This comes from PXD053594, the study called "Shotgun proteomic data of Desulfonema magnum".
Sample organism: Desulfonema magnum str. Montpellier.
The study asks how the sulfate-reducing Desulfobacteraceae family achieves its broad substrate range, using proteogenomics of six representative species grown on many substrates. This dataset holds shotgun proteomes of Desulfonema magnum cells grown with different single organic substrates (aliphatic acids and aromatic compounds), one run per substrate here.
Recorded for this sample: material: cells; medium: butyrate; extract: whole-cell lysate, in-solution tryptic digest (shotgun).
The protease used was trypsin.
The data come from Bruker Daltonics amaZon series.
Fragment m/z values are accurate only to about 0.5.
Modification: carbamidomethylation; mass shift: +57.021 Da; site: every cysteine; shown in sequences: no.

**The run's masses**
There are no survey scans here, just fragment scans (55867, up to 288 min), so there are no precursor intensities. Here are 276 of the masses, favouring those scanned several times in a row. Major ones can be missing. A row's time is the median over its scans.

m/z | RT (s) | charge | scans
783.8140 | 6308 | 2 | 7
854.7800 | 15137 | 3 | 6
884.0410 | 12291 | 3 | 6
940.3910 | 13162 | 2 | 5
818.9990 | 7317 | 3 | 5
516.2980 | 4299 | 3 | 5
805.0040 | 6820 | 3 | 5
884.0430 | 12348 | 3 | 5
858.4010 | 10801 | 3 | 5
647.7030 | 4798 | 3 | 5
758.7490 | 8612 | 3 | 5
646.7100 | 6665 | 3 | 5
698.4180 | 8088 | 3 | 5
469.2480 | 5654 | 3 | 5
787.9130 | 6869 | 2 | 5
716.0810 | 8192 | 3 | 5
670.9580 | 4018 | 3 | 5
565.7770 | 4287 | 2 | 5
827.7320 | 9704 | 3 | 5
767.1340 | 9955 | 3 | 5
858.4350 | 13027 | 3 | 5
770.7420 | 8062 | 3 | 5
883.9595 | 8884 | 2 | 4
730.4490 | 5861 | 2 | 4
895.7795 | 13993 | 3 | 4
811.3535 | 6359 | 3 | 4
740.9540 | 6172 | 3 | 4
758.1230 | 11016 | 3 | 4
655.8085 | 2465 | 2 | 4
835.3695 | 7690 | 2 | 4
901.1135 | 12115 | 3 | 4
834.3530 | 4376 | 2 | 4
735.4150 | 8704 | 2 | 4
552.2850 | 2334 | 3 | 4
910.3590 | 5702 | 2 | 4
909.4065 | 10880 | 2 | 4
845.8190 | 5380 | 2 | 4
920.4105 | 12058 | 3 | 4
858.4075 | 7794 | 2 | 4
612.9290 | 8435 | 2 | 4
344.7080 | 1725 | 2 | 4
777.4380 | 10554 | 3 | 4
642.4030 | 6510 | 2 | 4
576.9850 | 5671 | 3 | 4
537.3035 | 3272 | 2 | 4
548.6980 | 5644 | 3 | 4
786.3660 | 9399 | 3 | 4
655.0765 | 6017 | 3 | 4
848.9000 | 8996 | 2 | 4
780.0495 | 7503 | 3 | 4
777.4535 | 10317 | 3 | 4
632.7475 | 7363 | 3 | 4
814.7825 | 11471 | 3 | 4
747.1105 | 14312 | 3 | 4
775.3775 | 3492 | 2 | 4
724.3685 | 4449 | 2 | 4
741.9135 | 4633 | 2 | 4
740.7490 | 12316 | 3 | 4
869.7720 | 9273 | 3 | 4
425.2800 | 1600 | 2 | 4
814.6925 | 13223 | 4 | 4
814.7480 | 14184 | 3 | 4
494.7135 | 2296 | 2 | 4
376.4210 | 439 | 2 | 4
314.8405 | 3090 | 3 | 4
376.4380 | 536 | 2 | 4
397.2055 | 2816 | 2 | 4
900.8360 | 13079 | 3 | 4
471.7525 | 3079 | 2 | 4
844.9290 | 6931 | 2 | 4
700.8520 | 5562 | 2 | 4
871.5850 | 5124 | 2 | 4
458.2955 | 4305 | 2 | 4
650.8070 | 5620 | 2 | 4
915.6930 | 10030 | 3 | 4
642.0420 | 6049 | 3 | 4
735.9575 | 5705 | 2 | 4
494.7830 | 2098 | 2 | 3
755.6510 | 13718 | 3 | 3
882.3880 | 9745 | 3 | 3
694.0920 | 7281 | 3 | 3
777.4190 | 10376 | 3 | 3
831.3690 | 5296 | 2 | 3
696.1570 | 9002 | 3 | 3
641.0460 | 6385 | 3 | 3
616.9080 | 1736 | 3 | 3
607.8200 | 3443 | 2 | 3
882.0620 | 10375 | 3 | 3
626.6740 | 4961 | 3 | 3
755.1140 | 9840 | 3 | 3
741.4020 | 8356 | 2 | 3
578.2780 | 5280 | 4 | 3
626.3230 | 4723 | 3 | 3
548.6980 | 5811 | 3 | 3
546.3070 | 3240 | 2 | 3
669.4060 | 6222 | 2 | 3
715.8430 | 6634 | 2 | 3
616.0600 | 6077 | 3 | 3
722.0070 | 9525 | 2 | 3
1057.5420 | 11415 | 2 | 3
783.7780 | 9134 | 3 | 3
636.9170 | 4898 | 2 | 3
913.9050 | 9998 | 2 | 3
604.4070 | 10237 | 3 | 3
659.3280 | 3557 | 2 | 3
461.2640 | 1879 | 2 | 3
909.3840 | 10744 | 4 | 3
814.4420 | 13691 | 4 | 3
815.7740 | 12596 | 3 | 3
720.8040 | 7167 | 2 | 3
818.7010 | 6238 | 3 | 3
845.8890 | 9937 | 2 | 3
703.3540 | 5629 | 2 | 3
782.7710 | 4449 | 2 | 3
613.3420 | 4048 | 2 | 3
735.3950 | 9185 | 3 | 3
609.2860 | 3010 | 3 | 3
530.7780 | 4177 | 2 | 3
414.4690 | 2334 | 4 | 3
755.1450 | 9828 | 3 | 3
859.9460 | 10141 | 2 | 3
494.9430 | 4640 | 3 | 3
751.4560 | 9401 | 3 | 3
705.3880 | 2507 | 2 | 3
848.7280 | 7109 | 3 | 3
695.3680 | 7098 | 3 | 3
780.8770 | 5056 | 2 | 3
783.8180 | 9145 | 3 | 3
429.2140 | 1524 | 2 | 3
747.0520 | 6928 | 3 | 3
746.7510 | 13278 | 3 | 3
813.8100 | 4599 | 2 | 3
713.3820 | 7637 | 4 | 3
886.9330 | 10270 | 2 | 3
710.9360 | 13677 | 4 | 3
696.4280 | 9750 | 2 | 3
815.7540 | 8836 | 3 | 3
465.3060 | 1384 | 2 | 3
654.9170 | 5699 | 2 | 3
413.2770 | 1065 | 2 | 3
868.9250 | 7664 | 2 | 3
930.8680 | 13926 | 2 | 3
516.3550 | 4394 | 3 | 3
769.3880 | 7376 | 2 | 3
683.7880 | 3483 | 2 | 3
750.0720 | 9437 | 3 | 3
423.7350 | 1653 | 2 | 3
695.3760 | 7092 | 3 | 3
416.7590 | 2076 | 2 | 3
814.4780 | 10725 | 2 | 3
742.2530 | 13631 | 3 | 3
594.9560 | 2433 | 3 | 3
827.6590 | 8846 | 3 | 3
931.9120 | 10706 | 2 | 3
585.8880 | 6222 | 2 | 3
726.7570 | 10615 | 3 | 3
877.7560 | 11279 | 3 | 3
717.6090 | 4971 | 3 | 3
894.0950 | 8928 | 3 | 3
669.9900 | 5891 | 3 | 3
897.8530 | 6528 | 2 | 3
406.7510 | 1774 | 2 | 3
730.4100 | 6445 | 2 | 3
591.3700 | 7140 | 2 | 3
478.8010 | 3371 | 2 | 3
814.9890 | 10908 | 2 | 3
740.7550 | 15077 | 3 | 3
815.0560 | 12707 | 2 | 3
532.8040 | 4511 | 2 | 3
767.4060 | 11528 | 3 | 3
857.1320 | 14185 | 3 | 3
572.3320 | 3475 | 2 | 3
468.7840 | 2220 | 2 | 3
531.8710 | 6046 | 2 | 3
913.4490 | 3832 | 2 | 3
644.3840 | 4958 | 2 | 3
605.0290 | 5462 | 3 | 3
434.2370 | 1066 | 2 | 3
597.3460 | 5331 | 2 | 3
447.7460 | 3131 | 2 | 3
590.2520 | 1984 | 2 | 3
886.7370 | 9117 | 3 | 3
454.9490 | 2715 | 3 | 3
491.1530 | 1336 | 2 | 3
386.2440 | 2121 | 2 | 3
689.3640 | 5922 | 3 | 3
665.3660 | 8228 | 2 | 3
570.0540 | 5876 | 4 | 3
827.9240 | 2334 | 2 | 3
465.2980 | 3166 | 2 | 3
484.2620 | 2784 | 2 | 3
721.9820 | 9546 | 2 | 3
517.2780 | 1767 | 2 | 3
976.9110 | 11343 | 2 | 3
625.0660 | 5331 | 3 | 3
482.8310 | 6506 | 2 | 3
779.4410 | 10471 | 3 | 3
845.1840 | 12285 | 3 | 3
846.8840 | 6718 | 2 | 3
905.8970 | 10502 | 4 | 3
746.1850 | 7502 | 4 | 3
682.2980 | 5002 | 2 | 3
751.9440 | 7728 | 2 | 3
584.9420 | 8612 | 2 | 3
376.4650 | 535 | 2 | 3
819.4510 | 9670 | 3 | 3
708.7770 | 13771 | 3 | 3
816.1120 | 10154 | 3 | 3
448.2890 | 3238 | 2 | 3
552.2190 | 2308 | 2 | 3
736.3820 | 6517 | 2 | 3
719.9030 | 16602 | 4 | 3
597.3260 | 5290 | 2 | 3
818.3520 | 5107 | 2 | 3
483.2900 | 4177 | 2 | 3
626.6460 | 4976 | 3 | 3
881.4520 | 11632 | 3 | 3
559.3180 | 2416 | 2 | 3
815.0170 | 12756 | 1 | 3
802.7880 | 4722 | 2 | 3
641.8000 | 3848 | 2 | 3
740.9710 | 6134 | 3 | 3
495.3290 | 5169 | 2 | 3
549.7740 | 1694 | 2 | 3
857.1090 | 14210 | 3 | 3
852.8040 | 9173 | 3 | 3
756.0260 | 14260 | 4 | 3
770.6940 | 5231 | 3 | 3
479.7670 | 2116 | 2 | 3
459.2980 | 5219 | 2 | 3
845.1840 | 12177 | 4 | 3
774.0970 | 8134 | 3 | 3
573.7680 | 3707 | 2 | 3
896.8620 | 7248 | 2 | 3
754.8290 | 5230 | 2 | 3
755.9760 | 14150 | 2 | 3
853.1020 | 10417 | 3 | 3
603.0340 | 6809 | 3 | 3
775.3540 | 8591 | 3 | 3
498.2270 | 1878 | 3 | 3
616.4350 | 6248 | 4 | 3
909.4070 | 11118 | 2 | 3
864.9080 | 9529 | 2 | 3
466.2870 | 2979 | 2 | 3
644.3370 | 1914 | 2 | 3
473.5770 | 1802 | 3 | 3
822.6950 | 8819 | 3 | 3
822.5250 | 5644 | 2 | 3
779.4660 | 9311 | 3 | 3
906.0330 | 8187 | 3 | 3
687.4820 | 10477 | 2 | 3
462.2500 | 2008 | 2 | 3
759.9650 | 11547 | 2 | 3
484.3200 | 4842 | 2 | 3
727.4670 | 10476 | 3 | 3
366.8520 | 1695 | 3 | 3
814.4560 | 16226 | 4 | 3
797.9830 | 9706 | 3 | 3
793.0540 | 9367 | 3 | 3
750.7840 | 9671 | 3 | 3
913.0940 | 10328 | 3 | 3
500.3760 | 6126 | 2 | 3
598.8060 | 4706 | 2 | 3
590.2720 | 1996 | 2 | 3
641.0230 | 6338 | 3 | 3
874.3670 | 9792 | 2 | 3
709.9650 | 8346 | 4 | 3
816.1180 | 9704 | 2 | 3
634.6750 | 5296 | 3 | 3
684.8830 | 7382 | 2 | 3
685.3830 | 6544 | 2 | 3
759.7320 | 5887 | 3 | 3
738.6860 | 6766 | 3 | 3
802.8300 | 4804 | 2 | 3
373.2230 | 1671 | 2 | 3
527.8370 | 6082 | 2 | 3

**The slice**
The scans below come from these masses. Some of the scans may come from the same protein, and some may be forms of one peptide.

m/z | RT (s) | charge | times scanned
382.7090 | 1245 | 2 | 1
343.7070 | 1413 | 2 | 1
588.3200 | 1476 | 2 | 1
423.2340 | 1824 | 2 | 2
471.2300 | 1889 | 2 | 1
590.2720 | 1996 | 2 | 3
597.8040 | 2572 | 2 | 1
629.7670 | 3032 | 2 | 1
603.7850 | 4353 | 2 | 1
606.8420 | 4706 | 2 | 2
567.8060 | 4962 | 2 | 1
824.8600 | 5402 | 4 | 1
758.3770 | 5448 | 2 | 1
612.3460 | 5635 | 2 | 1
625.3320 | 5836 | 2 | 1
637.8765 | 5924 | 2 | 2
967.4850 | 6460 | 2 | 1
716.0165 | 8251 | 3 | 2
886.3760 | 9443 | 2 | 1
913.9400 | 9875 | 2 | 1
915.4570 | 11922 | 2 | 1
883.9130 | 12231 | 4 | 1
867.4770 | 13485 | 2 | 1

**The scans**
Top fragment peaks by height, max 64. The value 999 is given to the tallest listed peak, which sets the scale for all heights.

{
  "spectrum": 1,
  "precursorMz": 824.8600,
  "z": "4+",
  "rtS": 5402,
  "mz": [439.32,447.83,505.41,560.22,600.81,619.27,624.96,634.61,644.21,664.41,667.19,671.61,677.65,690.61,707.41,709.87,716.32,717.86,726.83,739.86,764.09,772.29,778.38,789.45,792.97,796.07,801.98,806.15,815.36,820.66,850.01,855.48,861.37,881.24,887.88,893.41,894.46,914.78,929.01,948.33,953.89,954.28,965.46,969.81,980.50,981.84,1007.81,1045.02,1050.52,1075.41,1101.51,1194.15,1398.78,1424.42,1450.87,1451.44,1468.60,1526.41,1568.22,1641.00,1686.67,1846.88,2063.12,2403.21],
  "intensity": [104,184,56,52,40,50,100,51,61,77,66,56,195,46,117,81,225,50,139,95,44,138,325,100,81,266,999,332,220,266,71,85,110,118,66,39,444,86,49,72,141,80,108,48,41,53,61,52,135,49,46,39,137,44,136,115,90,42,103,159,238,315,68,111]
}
Labelled peaks: 439.32 y3 +YEK | 894.46 y7 | 447.83 y7^2 | 965.46 y8 +A | 806.15 y14^2 | 1846.88 y16 +VH | 2063.12 y18 +TD | 815.36 y21^3 +MLH | 861.37 y22^3 +H | 716.32 b6 | 1686.67 b14 | 644.21 b16^3 +WG | 677.65 b17^3 +T | 739.86 b19^3 +DA | 778.38 b20^3 +D | 2403.21 b21 +A | 801.98 b21^3 | 953.89 b25^3 | 624.96 b15^3 or y11-H2O^2 | 855.48 y22-H2O^3 or y22-NH3^3 | 820.66 precursor-H2O^4
Best hit: DNENKDHMLHTDVHWGTDADAPCVVYEK (confidence 99%)

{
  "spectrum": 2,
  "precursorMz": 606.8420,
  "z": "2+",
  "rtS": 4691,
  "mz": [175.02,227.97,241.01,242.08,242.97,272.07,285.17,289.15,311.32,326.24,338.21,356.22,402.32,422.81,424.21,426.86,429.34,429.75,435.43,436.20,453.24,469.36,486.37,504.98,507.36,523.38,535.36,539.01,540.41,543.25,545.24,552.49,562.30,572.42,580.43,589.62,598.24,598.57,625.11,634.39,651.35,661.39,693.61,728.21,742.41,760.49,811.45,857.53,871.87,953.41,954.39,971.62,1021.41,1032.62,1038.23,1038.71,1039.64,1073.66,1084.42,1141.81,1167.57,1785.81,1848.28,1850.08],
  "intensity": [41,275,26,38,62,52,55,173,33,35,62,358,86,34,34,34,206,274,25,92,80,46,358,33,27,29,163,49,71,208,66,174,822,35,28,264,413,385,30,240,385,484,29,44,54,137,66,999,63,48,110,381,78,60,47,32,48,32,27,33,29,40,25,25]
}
Labelled peaks: 175.02 y1 +R | 289.15 y2 +N | 402.32 y3 +I | 562.30 y4 +C | 661.39 y5 +V | 760.49 y6 +V | 857.53 y7 +P | 429.34 y7^2 | 971.62 y8 +N | 486.37 y8^2 | 543.25 y9^2 +I | 242.08 b3 +AGI | 356.22 b4 +N | 453.24 b5 +P | 552.49 b6 +V | 651.35 b7 +V | 811.45 b8 +C | 1038.71 b10 +IN | 545.24 y4-NH3 | 742.41 y6-H2O | 338.21 b4-H2O | 435.43 b5-H2O | 436.20 b5-NH3 | 535.36 b6-NH3 | 634.39 b7-NH3 | 598.24 precursor-H2O^2
Best hit: AGINPVVCINR (confidence 99%)

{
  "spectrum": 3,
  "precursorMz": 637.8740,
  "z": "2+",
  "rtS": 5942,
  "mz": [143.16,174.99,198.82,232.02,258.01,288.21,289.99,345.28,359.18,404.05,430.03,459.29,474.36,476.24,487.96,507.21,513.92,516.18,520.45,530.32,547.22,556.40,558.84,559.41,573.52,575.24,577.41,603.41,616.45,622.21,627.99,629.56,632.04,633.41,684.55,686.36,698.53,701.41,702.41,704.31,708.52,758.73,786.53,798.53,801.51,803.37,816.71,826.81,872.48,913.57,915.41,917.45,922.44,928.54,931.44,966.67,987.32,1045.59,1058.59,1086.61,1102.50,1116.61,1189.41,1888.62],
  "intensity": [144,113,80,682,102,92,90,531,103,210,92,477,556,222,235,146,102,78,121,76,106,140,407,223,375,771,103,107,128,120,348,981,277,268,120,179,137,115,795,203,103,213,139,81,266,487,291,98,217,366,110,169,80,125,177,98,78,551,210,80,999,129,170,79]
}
Labelled peaks: -
Best hit: no peptide assigned

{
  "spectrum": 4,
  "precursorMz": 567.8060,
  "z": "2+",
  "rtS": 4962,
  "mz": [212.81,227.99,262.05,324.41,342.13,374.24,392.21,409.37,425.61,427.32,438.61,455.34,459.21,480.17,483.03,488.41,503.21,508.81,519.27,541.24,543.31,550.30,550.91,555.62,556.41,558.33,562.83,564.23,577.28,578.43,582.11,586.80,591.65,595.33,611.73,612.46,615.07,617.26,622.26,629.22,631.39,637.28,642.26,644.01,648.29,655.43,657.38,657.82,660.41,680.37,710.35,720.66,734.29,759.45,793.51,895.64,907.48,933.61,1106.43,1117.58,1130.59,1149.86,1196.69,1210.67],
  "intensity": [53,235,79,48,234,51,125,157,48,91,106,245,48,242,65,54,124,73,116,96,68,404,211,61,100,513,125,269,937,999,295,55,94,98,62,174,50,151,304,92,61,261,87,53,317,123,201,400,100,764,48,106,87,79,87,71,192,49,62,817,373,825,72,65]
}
Labelled peaks: 262.05 y2 +DK | 409.37 y3 +F | 480.17 y4 +A | 680.37 y6 +TV | 793.51 y7 +I | 907.48 y8 +N | 227.99 b2 +LN | 342.13 b3 +N | 455.34 b4 +I | 556.41 b5 +T | 655.43 b6 +V | 392.21 y3-NH3 | 637.28 b6-H2O | 427.32 a4 | 558.33 precursor-H2O^2
Best hit: LNNITVAFDK (confidence 99%)

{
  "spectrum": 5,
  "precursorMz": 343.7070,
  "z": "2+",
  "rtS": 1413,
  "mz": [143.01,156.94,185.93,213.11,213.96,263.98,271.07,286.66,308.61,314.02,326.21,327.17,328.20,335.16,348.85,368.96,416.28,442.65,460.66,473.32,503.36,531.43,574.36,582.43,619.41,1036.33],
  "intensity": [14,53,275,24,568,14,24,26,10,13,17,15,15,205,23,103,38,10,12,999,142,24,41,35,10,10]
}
Labelled peaks: 416.28 y4 | 473.32 y5 +G | 286.66 y6^2 +V | 213.96 b2 +NV | 271.07 b3 +G | 328.20 b4 +G
Best hit: NVGGALR (confidence 98%)

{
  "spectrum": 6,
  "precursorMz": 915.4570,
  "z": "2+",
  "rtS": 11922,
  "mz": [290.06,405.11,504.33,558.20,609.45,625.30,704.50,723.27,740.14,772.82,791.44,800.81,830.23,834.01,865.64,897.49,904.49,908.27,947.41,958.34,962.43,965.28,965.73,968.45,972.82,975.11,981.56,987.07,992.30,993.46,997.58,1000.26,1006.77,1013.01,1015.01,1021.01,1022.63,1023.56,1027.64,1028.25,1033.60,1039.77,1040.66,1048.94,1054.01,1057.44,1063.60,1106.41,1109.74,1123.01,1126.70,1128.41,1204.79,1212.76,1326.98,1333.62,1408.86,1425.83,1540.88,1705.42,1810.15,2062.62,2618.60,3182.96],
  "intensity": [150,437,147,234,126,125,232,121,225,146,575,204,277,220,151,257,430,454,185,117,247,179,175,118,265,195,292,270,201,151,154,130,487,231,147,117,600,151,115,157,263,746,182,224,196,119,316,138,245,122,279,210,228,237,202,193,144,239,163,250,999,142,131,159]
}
Labelled peaks: 290.06 y2 +DR | 405.11 y3 +D | 504.33 y4 +V | 704.50 y6 +SL | 791.44 y7 +S | 904.49 y8 +I | 1204.79 y10 +NW | 1333.62 y11 +E | 1039.77 b9 | 1126.70 b10 +S | 1326.98 b12 +SL | 1425.83 b13 +V | 1540.88 b14 +D | 609.45 b6-NH3 | 723.27 b7-NH3 | 1022.63 b9-NH3 | 1109.74 b10-NH3 | 1408.86 b13-NH3 | 1023.56 b9-NH3 isotope | 1040.66 b9 isotope
Best hit: GLNVLENWISSLVDDR (confidence 99%)

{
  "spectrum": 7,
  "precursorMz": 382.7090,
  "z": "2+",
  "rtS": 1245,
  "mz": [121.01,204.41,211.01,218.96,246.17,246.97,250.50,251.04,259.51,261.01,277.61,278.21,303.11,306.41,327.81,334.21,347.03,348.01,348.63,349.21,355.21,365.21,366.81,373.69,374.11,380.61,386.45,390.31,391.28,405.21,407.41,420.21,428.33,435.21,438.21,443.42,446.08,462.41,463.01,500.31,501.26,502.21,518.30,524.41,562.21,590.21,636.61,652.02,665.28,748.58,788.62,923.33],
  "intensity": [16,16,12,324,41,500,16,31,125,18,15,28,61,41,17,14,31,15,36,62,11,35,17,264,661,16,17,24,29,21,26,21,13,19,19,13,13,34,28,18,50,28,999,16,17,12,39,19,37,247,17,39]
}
Labelled peaks: 246.17 y2 +AR | 303.11 y3 +G | 390.31 y4 +S | 518.30 y5 +Q | 259.51 y5^2 | 665.28 y6 +F | 246.97 b2 +VF | 462.41 b4 +QS | 218.96 a2 | 347.03 a3 | 374.11 precursor-H2O^2
Best hit: VFQSGAR (confidence 99%)

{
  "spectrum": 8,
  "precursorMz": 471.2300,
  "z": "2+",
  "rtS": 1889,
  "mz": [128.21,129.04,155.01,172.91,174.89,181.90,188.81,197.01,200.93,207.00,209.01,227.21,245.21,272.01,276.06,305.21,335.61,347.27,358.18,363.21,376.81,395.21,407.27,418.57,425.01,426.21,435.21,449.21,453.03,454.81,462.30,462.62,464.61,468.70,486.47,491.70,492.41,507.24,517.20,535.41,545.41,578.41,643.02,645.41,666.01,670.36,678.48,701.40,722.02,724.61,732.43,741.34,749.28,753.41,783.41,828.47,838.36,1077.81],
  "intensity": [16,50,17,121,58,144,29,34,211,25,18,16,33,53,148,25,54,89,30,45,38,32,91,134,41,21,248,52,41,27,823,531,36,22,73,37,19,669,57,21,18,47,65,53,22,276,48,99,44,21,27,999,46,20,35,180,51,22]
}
Labelled peaks: 276.06 y2 +TR | 347.27 y3 +A | 507.24 y4 +C | 670.36 y5 +Y | 335.61 y5^2 | 741.34 y6 +A | 828.47 y7 +S | 200.93 b2 +LS | 272.01 b3 +A | 435.21 b4 +Y | 749.28 b7-H2O | 172.91 a2 | 407.27 a4 | 462.30 precursor-H2O^2
Best hit: LSAYCATR (confidence 99%)

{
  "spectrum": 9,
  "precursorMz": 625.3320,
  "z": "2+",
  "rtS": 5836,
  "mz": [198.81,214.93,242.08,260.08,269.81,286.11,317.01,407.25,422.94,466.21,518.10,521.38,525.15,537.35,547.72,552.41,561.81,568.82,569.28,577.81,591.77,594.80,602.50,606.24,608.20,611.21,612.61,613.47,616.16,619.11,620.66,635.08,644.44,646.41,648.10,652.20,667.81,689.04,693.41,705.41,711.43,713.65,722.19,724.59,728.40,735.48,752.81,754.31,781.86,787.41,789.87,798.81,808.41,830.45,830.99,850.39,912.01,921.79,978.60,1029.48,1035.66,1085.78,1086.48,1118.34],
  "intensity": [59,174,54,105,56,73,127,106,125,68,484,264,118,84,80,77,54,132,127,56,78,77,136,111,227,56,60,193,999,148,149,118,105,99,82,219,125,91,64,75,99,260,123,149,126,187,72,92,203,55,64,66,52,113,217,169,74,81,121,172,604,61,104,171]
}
Labelled peaks: 260.08 y2 +LK | 407.25 y3 +F | 521.38 y4 +N | 735.48 y6 +TI | 850.39 y7 +D | 978.60 y8 +Q | 1035.66 y9 +G | 518.10 y9^2 | 568.82 y10^2 +T | 214.93 b2 +IT | 242.08 y2-H2O | 711.43 b7-H2O | 1086.48 b10-NH3
Best hit: ITGQDTINFLK (confidence 99%)

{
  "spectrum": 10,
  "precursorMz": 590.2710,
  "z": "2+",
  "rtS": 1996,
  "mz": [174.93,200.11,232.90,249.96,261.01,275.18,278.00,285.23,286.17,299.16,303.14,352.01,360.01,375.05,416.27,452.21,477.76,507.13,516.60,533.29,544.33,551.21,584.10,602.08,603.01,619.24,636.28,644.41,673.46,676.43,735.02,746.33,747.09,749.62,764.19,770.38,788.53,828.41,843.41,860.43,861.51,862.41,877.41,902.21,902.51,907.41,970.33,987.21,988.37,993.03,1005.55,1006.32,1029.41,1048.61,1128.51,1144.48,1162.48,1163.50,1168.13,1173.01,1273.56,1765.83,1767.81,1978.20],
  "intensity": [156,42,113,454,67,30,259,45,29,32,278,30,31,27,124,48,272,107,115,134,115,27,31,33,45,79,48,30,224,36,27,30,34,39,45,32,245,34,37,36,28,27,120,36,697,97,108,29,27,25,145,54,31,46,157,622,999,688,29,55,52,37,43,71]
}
Labelled peaks: 174.93 y1 +R | 303.14 y2 +Q | 416.27 y3 +L | 544.33 y4 +Q | 673.46 y5 +E | 788.53 y6 +D | 902.51 y7 +N | 533.29 y8^2 +Y | 278.00 b2 +NY | 507.13 b4 +ND | 636.28 b5 +E | 764.19 b6 +Q | 877.41 b7 +L | 1005.55 b8 +Q | 285.23 y2-H2O | 770.38 y6-H2O | 1048.61 y8-NH3 | 261.01 b2-NH3 | 375.05 b3-NH3 | 619.24 b5-NH3 | 746.33 b6-H2O | 860.43 b7-NH3 | 249.96 a2
Best hit: NYNDEQLQR (confidence 99%)

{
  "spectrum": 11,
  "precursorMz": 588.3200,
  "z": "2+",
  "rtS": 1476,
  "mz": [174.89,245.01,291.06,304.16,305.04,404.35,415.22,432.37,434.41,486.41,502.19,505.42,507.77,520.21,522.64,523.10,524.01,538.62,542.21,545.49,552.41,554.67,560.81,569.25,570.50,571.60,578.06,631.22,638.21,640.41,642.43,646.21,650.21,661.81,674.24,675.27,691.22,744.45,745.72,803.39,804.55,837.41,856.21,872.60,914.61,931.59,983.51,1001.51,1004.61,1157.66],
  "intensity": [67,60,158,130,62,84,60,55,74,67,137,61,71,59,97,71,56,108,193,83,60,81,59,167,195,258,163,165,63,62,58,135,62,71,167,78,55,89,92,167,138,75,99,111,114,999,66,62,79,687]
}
Labelled peaks: 304.16 y2 +ER | 432.37 y3 +K | 545.49 y4 +I | 674.24 y5 +E | 803.39 y6 +E | 931.59 y7 +K | 523.10 y8^2 +L | 245.01 b2 +ML | 502.19 b4 +KE | 631.22 b5 +E | 744.45 b6 +I | 872.60 b7 +K | 1001.51 b8 +E | 415.22 y3-NH3 | 914.61 y7-NH3 | 983.51 b8-H2O | 675.27 y5 isotope
Best hit: MLKEEIKER (confidence 99%)

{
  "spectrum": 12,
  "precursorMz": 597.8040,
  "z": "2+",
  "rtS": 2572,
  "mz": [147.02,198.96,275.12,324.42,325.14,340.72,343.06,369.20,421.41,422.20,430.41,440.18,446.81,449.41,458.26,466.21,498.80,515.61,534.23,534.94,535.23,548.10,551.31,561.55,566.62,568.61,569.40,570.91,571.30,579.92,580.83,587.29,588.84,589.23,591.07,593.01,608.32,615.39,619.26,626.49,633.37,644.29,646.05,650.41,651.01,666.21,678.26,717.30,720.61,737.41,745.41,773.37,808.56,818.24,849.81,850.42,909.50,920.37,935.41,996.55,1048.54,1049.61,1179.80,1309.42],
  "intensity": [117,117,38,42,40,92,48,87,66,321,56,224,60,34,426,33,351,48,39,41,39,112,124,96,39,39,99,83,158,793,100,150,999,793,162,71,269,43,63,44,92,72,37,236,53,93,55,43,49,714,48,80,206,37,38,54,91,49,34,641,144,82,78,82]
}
Labelled peaks: 147.02 y1 +K | 275.12 y2 +Q | 422.20 y3 +F | 551.31 y4 +E | 608.32 y5 +G | 737.41 y6 +E | 808.56 y7 +A | 909.50 y8 +T | 996.55 y9 +S | 498.80 y9^2 | 458.26 b5 | 587.29 b6 +E | 644.29 b7 +G | 773.37 b8 +E | 920.37 b9 +F | 1048.54 b10 +Q | 534.23 y4-NH3 | 369.20 b4-H2O | 440.18 b5-H2O | 569.40 b6-H2O | 745.41 a8 | 588.84 precursor-H2O^2 | 1049.61 b10 isotope
Best hit: VVSTAEGEFQK (confidence 99%)

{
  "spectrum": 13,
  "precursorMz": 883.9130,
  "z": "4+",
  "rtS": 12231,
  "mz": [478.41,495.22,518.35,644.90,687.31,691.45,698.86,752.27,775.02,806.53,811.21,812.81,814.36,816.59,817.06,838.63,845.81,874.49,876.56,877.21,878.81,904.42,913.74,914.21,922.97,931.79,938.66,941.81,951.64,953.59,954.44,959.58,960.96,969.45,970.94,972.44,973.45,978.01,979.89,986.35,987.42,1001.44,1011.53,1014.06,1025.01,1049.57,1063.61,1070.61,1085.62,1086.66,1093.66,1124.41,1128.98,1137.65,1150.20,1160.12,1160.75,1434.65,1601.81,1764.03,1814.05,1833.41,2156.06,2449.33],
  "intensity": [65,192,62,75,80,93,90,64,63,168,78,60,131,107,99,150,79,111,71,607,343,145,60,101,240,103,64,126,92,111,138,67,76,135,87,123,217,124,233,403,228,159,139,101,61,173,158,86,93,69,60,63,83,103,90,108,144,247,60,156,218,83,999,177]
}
Labelled peaks: 691.45 y6 | 806.53 y7 +D | 904.42 y15^2 | 986.35 y16^2 +Y | 2156.06 y18 +GQ | 1160.12 y19^2 +Y | 817.06 y20^3 +E | 1085.62 b9 | 953.59 b8-NH3 | 1434.65 y12 or b12 | 1086.66 b9 isotope
Best hit: SEFYSLRSDEYGQYMELFNHMVDSILACK (confidence 99%)

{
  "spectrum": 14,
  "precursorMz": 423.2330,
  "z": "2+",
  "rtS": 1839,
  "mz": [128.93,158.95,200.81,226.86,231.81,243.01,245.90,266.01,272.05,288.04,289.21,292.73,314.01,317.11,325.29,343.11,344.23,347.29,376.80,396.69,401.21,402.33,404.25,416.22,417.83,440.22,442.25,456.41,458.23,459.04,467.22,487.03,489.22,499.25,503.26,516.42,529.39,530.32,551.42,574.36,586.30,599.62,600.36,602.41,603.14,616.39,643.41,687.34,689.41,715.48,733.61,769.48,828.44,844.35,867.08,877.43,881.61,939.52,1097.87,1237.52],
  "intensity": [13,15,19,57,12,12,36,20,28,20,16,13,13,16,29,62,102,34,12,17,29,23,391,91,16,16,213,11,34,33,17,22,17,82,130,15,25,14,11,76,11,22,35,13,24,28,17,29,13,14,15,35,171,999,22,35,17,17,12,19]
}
Labelled peaks: 347.29 y3 +GDR | 404.25 y4 +G | 503.26 y5 +V | 574.36 y6 +A | 687.34 y7 +L | 344.23 y7^2 | 343.11 b4 | 442.25 b5 +V | 499.25 b6 +G | 325.29 b4-H2O
Best hit: SALAVGGDR (confidence 98%)

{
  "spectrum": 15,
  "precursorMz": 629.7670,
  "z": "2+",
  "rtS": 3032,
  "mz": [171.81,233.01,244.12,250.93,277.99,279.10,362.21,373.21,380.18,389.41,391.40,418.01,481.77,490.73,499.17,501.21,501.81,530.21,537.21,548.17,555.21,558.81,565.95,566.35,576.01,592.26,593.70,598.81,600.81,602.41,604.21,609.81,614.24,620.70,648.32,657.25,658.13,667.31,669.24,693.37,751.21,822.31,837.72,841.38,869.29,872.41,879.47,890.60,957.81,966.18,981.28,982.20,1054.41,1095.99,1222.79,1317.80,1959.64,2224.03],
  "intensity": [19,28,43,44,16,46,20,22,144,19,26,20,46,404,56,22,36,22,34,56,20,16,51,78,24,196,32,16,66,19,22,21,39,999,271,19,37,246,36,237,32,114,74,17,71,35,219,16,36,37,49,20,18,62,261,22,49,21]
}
Labelled peaks: 592.26 y5 | 693.37 y6 +T | 822.31 y7 +E | 879.47 y8 +G | 490.73 y9^2 +T | 279.10 b2 +DY | 380.18 b3 +T | 566.35 b5 +GE | 667.31 b6 +T | 981.28 b9 +PCG | 481.77 y9-H2O^2 | 362.21 b3-H2O | 548.17 b5-H2O | 250.93 a2 | 620.70 precursor-H2O^2 | 982.20 b9 isotope
Best hit: DYTGETPCGMK (confidence 99%)

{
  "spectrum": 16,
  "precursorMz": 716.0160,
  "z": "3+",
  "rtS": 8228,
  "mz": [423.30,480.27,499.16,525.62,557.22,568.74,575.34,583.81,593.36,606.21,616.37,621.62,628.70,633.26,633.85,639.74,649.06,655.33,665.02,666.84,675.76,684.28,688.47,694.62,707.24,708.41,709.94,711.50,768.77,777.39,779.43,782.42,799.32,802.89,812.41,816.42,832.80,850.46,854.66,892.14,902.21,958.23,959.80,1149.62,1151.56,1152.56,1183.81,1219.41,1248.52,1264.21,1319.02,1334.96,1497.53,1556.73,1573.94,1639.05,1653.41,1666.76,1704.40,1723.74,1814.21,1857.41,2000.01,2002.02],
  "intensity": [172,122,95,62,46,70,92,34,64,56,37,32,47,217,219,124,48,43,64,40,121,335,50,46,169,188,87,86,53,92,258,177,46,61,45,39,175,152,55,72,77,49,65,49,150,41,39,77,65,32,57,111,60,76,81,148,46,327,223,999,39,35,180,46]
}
Labelled peaks: 423.30 y3 +FEK | 480.27 y4 +G | 593.36 y5 +I | 708.41 y6 +D | 779.43 y7 +A | 850.46 y8 +A | 499.16 y9^2 +F | 1149.62 b10 | 649.06 b11^2 +F | 684.28 b12^2 +A | 777.39 b14^2 +AD | 1666.76 b15 +I | 1723.74 b16 +G | 2000.01 b18 +FE | 639.74 b11-H2O^2 | 575.34 b10^2 or y5-H2O | 675.76 b12-H2O^2 or b12-NH3^2 | 709.94 precursor-H2O^3
Best hit: LFDYHVTESGFAADIGFEK (confidence 90%)

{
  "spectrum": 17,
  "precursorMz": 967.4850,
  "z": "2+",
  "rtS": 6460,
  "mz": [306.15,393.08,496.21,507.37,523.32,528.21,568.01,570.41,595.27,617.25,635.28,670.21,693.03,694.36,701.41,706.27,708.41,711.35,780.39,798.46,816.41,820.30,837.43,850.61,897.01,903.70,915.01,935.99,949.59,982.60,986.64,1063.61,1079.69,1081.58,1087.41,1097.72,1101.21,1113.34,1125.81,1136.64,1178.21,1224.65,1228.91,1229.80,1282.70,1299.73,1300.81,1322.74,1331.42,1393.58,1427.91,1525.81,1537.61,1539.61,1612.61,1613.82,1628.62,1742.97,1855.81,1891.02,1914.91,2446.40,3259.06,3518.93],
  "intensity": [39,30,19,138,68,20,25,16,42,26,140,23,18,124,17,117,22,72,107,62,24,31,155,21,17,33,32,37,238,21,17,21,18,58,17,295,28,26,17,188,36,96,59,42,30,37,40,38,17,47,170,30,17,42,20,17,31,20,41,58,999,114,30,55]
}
Labelled peaks: 306.15 y2 +MR | 393.08 y3 +S | 507.37 y4 +N | 635.28 y5 +Q | 706.27 y6 +A | 837.43 y7 +M | 1136.64 y10 +GLE | 1322.74 y12 +VS | 1393.58 y13 +A | 711.35 b9 | 798.46 b10 +S | 1097.72 b13 +GLE | 1299.73 b15 +MA | 1427.91 b16 +Q | 1628.62 b18 +NS | 617.25 y5-H2O | 820.30 y7-NH3 | 949.59 y8-NH3 | 523.32 b7-H2O | 595.27 b8-NH3 | 694.36 b9-NH3 | 780.39 b10-H2O | 1282.70 b15-NH3 | 1742.97 b19-NH3
Best hit: AANAGGVAVSGLEMAQNSMR (confidence 99%)

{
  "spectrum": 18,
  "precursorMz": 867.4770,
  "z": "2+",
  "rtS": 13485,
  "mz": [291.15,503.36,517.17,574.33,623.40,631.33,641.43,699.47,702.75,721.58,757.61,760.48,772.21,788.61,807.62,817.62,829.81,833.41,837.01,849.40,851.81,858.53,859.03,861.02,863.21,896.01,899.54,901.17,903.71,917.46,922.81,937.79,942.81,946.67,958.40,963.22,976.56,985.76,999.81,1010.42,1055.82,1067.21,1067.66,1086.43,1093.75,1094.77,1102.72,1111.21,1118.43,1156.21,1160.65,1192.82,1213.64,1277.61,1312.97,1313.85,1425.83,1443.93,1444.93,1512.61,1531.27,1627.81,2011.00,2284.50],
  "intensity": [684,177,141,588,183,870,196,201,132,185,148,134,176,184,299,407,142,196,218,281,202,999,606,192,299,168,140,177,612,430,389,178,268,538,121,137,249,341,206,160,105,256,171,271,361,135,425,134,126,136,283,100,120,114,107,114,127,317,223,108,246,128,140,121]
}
Labelled peaks: 291.15 y3 +SGK | 503.36 y5 +VL | 574.33 y6 +A | 631.33 y7 +G | 817.62 y9 +SV | 946.67 y10 +E | 1093.75 y11 +F | 1192.82 y12 +V | 641.43 b6 | 788.61 b7 +F | 917.46 b8 +E | 1160.65 b11 +SVG | 1443.93 b14 +AVL | 623.40 b6-H2O | 899.54 b8-H2O | 1213.64 b12-H2O | 1312.97 b13-H2O | 1425.83 b14-H2O | 976.56 a9 | 760.48 a7 or y15^2 | 858.53 precursor-H2O^2 | 1094.77 y11 isotope | 1444.93 b14 isotope
Best hit: VDLITVFESVGAVLSGK (confidence 99%)

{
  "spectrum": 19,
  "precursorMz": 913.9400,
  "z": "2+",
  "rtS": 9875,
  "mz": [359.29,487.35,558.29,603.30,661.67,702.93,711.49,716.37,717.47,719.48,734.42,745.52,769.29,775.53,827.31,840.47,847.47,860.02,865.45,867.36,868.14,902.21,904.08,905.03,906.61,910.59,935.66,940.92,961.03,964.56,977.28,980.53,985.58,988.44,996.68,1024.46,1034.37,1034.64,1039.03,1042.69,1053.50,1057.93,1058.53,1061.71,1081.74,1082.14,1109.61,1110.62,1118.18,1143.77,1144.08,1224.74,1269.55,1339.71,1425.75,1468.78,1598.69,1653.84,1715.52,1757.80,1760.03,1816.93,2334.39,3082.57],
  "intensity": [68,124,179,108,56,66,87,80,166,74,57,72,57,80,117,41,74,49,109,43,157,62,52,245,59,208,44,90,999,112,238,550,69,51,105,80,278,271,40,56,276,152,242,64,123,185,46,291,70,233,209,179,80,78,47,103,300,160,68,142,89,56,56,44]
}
Labelled peaks: 359.29 y3 +ALR | 487.35 y4 +Q | 558.29 y5 +A | 865.45 y7 +FC | 980.53 y8 +D | 1224.74 y10 +IM | 734.42 y12^2 +GW | 1598.69 y13 +M | 603.30 b5 | 716.37 b6 +I | 847.47 b7 +M | 1109.61 b9 +DF | 1269.55 b10 +C | 1468.78 b12 +AQ | 905.03 precursor-H2O^2
Best hit: VEMGWIMDFCAQALR (confidence 99%)

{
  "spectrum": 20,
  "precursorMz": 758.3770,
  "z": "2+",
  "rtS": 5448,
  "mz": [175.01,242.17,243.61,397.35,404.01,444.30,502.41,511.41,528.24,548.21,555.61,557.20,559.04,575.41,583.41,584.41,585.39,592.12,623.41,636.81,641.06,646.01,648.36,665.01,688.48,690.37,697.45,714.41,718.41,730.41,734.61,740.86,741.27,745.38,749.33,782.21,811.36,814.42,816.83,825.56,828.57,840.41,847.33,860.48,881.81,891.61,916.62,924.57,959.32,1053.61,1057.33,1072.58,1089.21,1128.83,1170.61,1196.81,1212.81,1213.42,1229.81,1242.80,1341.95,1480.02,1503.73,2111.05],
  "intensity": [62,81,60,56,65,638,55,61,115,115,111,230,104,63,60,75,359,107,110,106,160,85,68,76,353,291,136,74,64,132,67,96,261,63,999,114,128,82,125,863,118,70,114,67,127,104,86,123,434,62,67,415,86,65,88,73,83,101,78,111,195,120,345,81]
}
Labelled peaks: 175.01 y1 +R | 444.30 y4 +GVI | 557.20 y5 +I | 688.48 y6 +M | 825.56 y7 +H | 924.57 y8 +V | 585.39 y10^2 +NM | 592.12 b5 | 828.57 b7 +VH | 959.32 b8 +M | 1072.58 b9 +I | 641.06 y11-H2O^2 | 575.41 b5-NH3 | 811.36 b7-NH3 | 749.33 precursor-H2O^2
Best hit: GCENMVHMIGVIR (confidence 99%)

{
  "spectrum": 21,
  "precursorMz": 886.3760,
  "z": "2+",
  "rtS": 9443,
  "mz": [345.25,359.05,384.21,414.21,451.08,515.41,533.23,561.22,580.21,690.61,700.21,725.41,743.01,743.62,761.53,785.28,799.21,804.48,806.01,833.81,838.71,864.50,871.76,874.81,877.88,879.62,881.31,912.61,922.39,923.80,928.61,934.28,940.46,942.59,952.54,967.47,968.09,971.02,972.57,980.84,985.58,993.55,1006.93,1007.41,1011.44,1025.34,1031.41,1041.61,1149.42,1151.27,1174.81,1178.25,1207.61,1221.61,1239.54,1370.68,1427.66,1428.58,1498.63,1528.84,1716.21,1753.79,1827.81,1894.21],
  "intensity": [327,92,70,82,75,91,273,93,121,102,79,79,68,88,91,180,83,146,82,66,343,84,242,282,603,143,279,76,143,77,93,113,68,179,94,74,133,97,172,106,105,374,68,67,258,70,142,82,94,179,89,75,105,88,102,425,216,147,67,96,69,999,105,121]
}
Labelled peaks: 345.25 y3 +TPK | 761.53 y7 | 1370.68 y12 | 743.01 y13^2 +N | 940.46 b7 | 1011.44 b8 +A | 1427.66 b12 | 922.39 b7-H2O | 993.55 b8-H2O | 533.23 b4 or y5 | 1221.61 y11-H2O or b10-H2O | 1239.54 b10 or y11 | 1428.58 b12 isotope
Best hit: TWNMEMFAEVMGTPK (confidence 99%)

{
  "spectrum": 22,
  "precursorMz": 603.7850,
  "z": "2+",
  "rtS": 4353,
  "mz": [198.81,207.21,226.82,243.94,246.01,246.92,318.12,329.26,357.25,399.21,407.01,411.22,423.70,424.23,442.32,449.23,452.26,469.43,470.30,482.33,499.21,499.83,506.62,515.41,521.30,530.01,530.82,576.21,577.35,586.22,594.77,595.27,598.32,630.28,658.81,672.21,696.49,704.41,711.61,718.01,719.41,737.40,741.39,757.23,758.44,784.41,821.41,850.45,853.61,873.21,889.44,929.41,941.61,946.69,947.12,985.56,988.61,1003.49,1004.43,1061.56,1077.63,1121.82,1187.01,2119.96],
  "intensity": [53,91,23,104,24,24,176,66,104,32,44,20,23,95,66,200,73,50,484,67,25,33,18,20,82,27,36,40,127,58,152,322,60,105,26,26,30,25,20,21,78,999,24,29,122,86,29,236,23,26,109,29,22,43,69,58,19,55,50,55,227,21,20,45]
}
Labelled peaks: 318.12 y4 | 449.23 y5 +M | 577.35 y6 +Q | 737.40 y7 +C | 850.45 y8 +L | 482.33 y9^2 +L | 243.94 b3 +GAD | 357.25 b4 +L | 470.30 b5 +L | 630.28 b6 +C | 758.44 b7 +Q | 889.44 b8 +M | 1003.49 b10 +GG | 719.41 y7-H2O | 1061.56 y10-NH3 | 452.26 b5-H2O | 741.39 b7-NH3 | 929.41 b9-NH3 | 985.56 b10-H2O | 329.26 a4 | 442.32 a5 | 594.77 precursor-H2O^2
Best hit: GADLLCQMGGGK (confidence 99%)

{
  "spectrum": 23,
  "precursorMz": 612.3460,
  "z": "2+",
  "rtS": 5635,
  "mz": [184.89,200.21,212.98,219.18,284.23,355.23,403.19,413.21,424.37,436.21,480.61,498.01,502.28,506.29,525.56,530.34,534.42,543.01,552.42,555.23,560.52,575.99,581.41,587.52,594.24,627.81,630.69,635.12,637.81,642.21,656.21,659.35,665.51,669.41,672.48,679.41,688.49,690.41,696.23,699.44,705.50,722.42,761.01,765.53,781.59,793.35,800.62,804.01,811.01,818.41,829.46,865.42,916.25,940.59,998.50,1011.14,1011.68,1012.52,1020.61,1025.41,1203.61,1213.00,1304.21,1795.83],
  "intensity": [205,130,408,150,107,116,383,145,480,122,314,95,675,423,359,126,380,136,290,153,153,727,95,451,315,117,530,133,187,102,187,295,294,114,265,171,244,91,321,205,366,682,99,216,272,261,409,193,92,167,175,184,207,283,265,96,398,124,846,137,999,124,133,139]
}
Labelled peaks: 424.37 y4 | 552.42 y5 +Q | 665.51 y6 +I | 722.42 y7 +G | 940.59 y9 +FA | 1011.68 y10 +A | 506.29 y10^2 | 284.23 b3 +LVA | 502.28 b5 +FA | 672.48 b7 +GI | 800.62 b8 +Q | 534.42 y5-H2O | 705.50 y7-NH3 | 1012.52 y10 isotope
Best hit: LVAFAGIQGGYK (confidence 99%)

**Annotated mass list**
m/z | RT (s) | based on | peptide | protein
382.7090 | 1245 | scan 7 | VFQSGAR | Cyclic nucleotide-binding domain-containing protein (A0A975BL31)
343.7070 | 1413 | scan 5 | NVGGALR | fhs
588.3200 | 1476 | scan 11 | MLKEEIKER | cdhC
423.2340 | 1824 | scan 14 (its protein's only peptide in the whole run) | SALAVGGDR | etfB1 (rests on one peptide)
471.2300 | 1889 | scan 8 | LSAYCATR | Cyclic nucleotide-binding domain-containing protein (A0A975BL31)
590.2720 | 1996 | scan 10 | NYNDEQLQR | fhs
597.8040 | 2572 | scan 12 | VVSTAEGEFQK | cdhC
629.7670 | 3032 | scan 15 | DYTGETPCGMK | cdhC
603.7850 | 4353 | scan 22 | GADLLCQMGGGK | cdhC
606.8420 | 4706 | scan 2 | AGINPVVCINR | fhs
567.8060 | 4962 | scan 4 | LNNITVAFDK | fhs
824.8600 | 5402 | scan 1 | DNENKDHMLHTDVHWGTDADAPCVVYEK | oah
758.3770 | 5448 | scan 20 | GCENMVHMIGVIR | fhs
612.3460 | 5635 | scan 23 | LVAFAGIQGGYK | cdhC
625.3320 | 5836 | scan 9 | ITGQDTINFLK | oah
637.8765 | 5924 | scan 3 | no label | -
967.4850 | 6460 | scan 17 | AANAGGVAVSGLEMAQNSMR | gdhA
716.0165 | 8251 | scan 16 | LFDYHVTESGFAADIGFEK | fhs
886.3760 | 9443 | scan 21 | TWNMEMFAEVMGTPK | oah
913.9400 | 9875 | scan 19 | VEMGWIMDFCAQALR | fhs
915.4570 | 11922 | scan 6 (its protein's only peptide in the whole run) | GLNVLENWISSLVDDR | Cytidylate kinase-like family protein (A0A975BMJ2) (rests on one peptide)
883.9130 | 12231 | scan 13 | SEFYSLRSDEYGQYMELFNHMVDSILACK | oah
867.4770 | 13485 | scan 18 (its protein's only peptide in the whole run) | VDLITVFESVGAVLSGK | ilvD (rests on one peptide)

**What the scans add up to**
- Scans 1, 9, 13 and 21: 4 peptides of 6-oxocyclohex-1-ene-1-carbonyl-CoA hydratase (oah, A0A975BRH0). These scans cover residues 9-36, 111-139, 346-356 and 366-380 of its 381 residues.
- Scans 2, 4, 5, 10, 16, 19 and 20: 7 peptides of Formate-tetrahydrofolate ligase (fhs, A0A975BTN9). These scans cover residues 96-102, 161-169, 183-197, 241-250, 313-331, 386-398 and 400-410 of its 587 residues.
- Scans 7 and 8: 2 peptides of Cyclic nucleotide-binding domain-containing protein (dnm_034430, A0A975BL31). These scans cover residues 32-38 and 96-103 of its 249 residues.
- Scans 11, 12, 15, 22 and 23: 5 peptides of CO-methylating acetyl-CoA synthase (cdhC, A0A975BGZ4). These scans cover residues 4-26, 343-354, 625-635 and 681-689 of its 737 residues.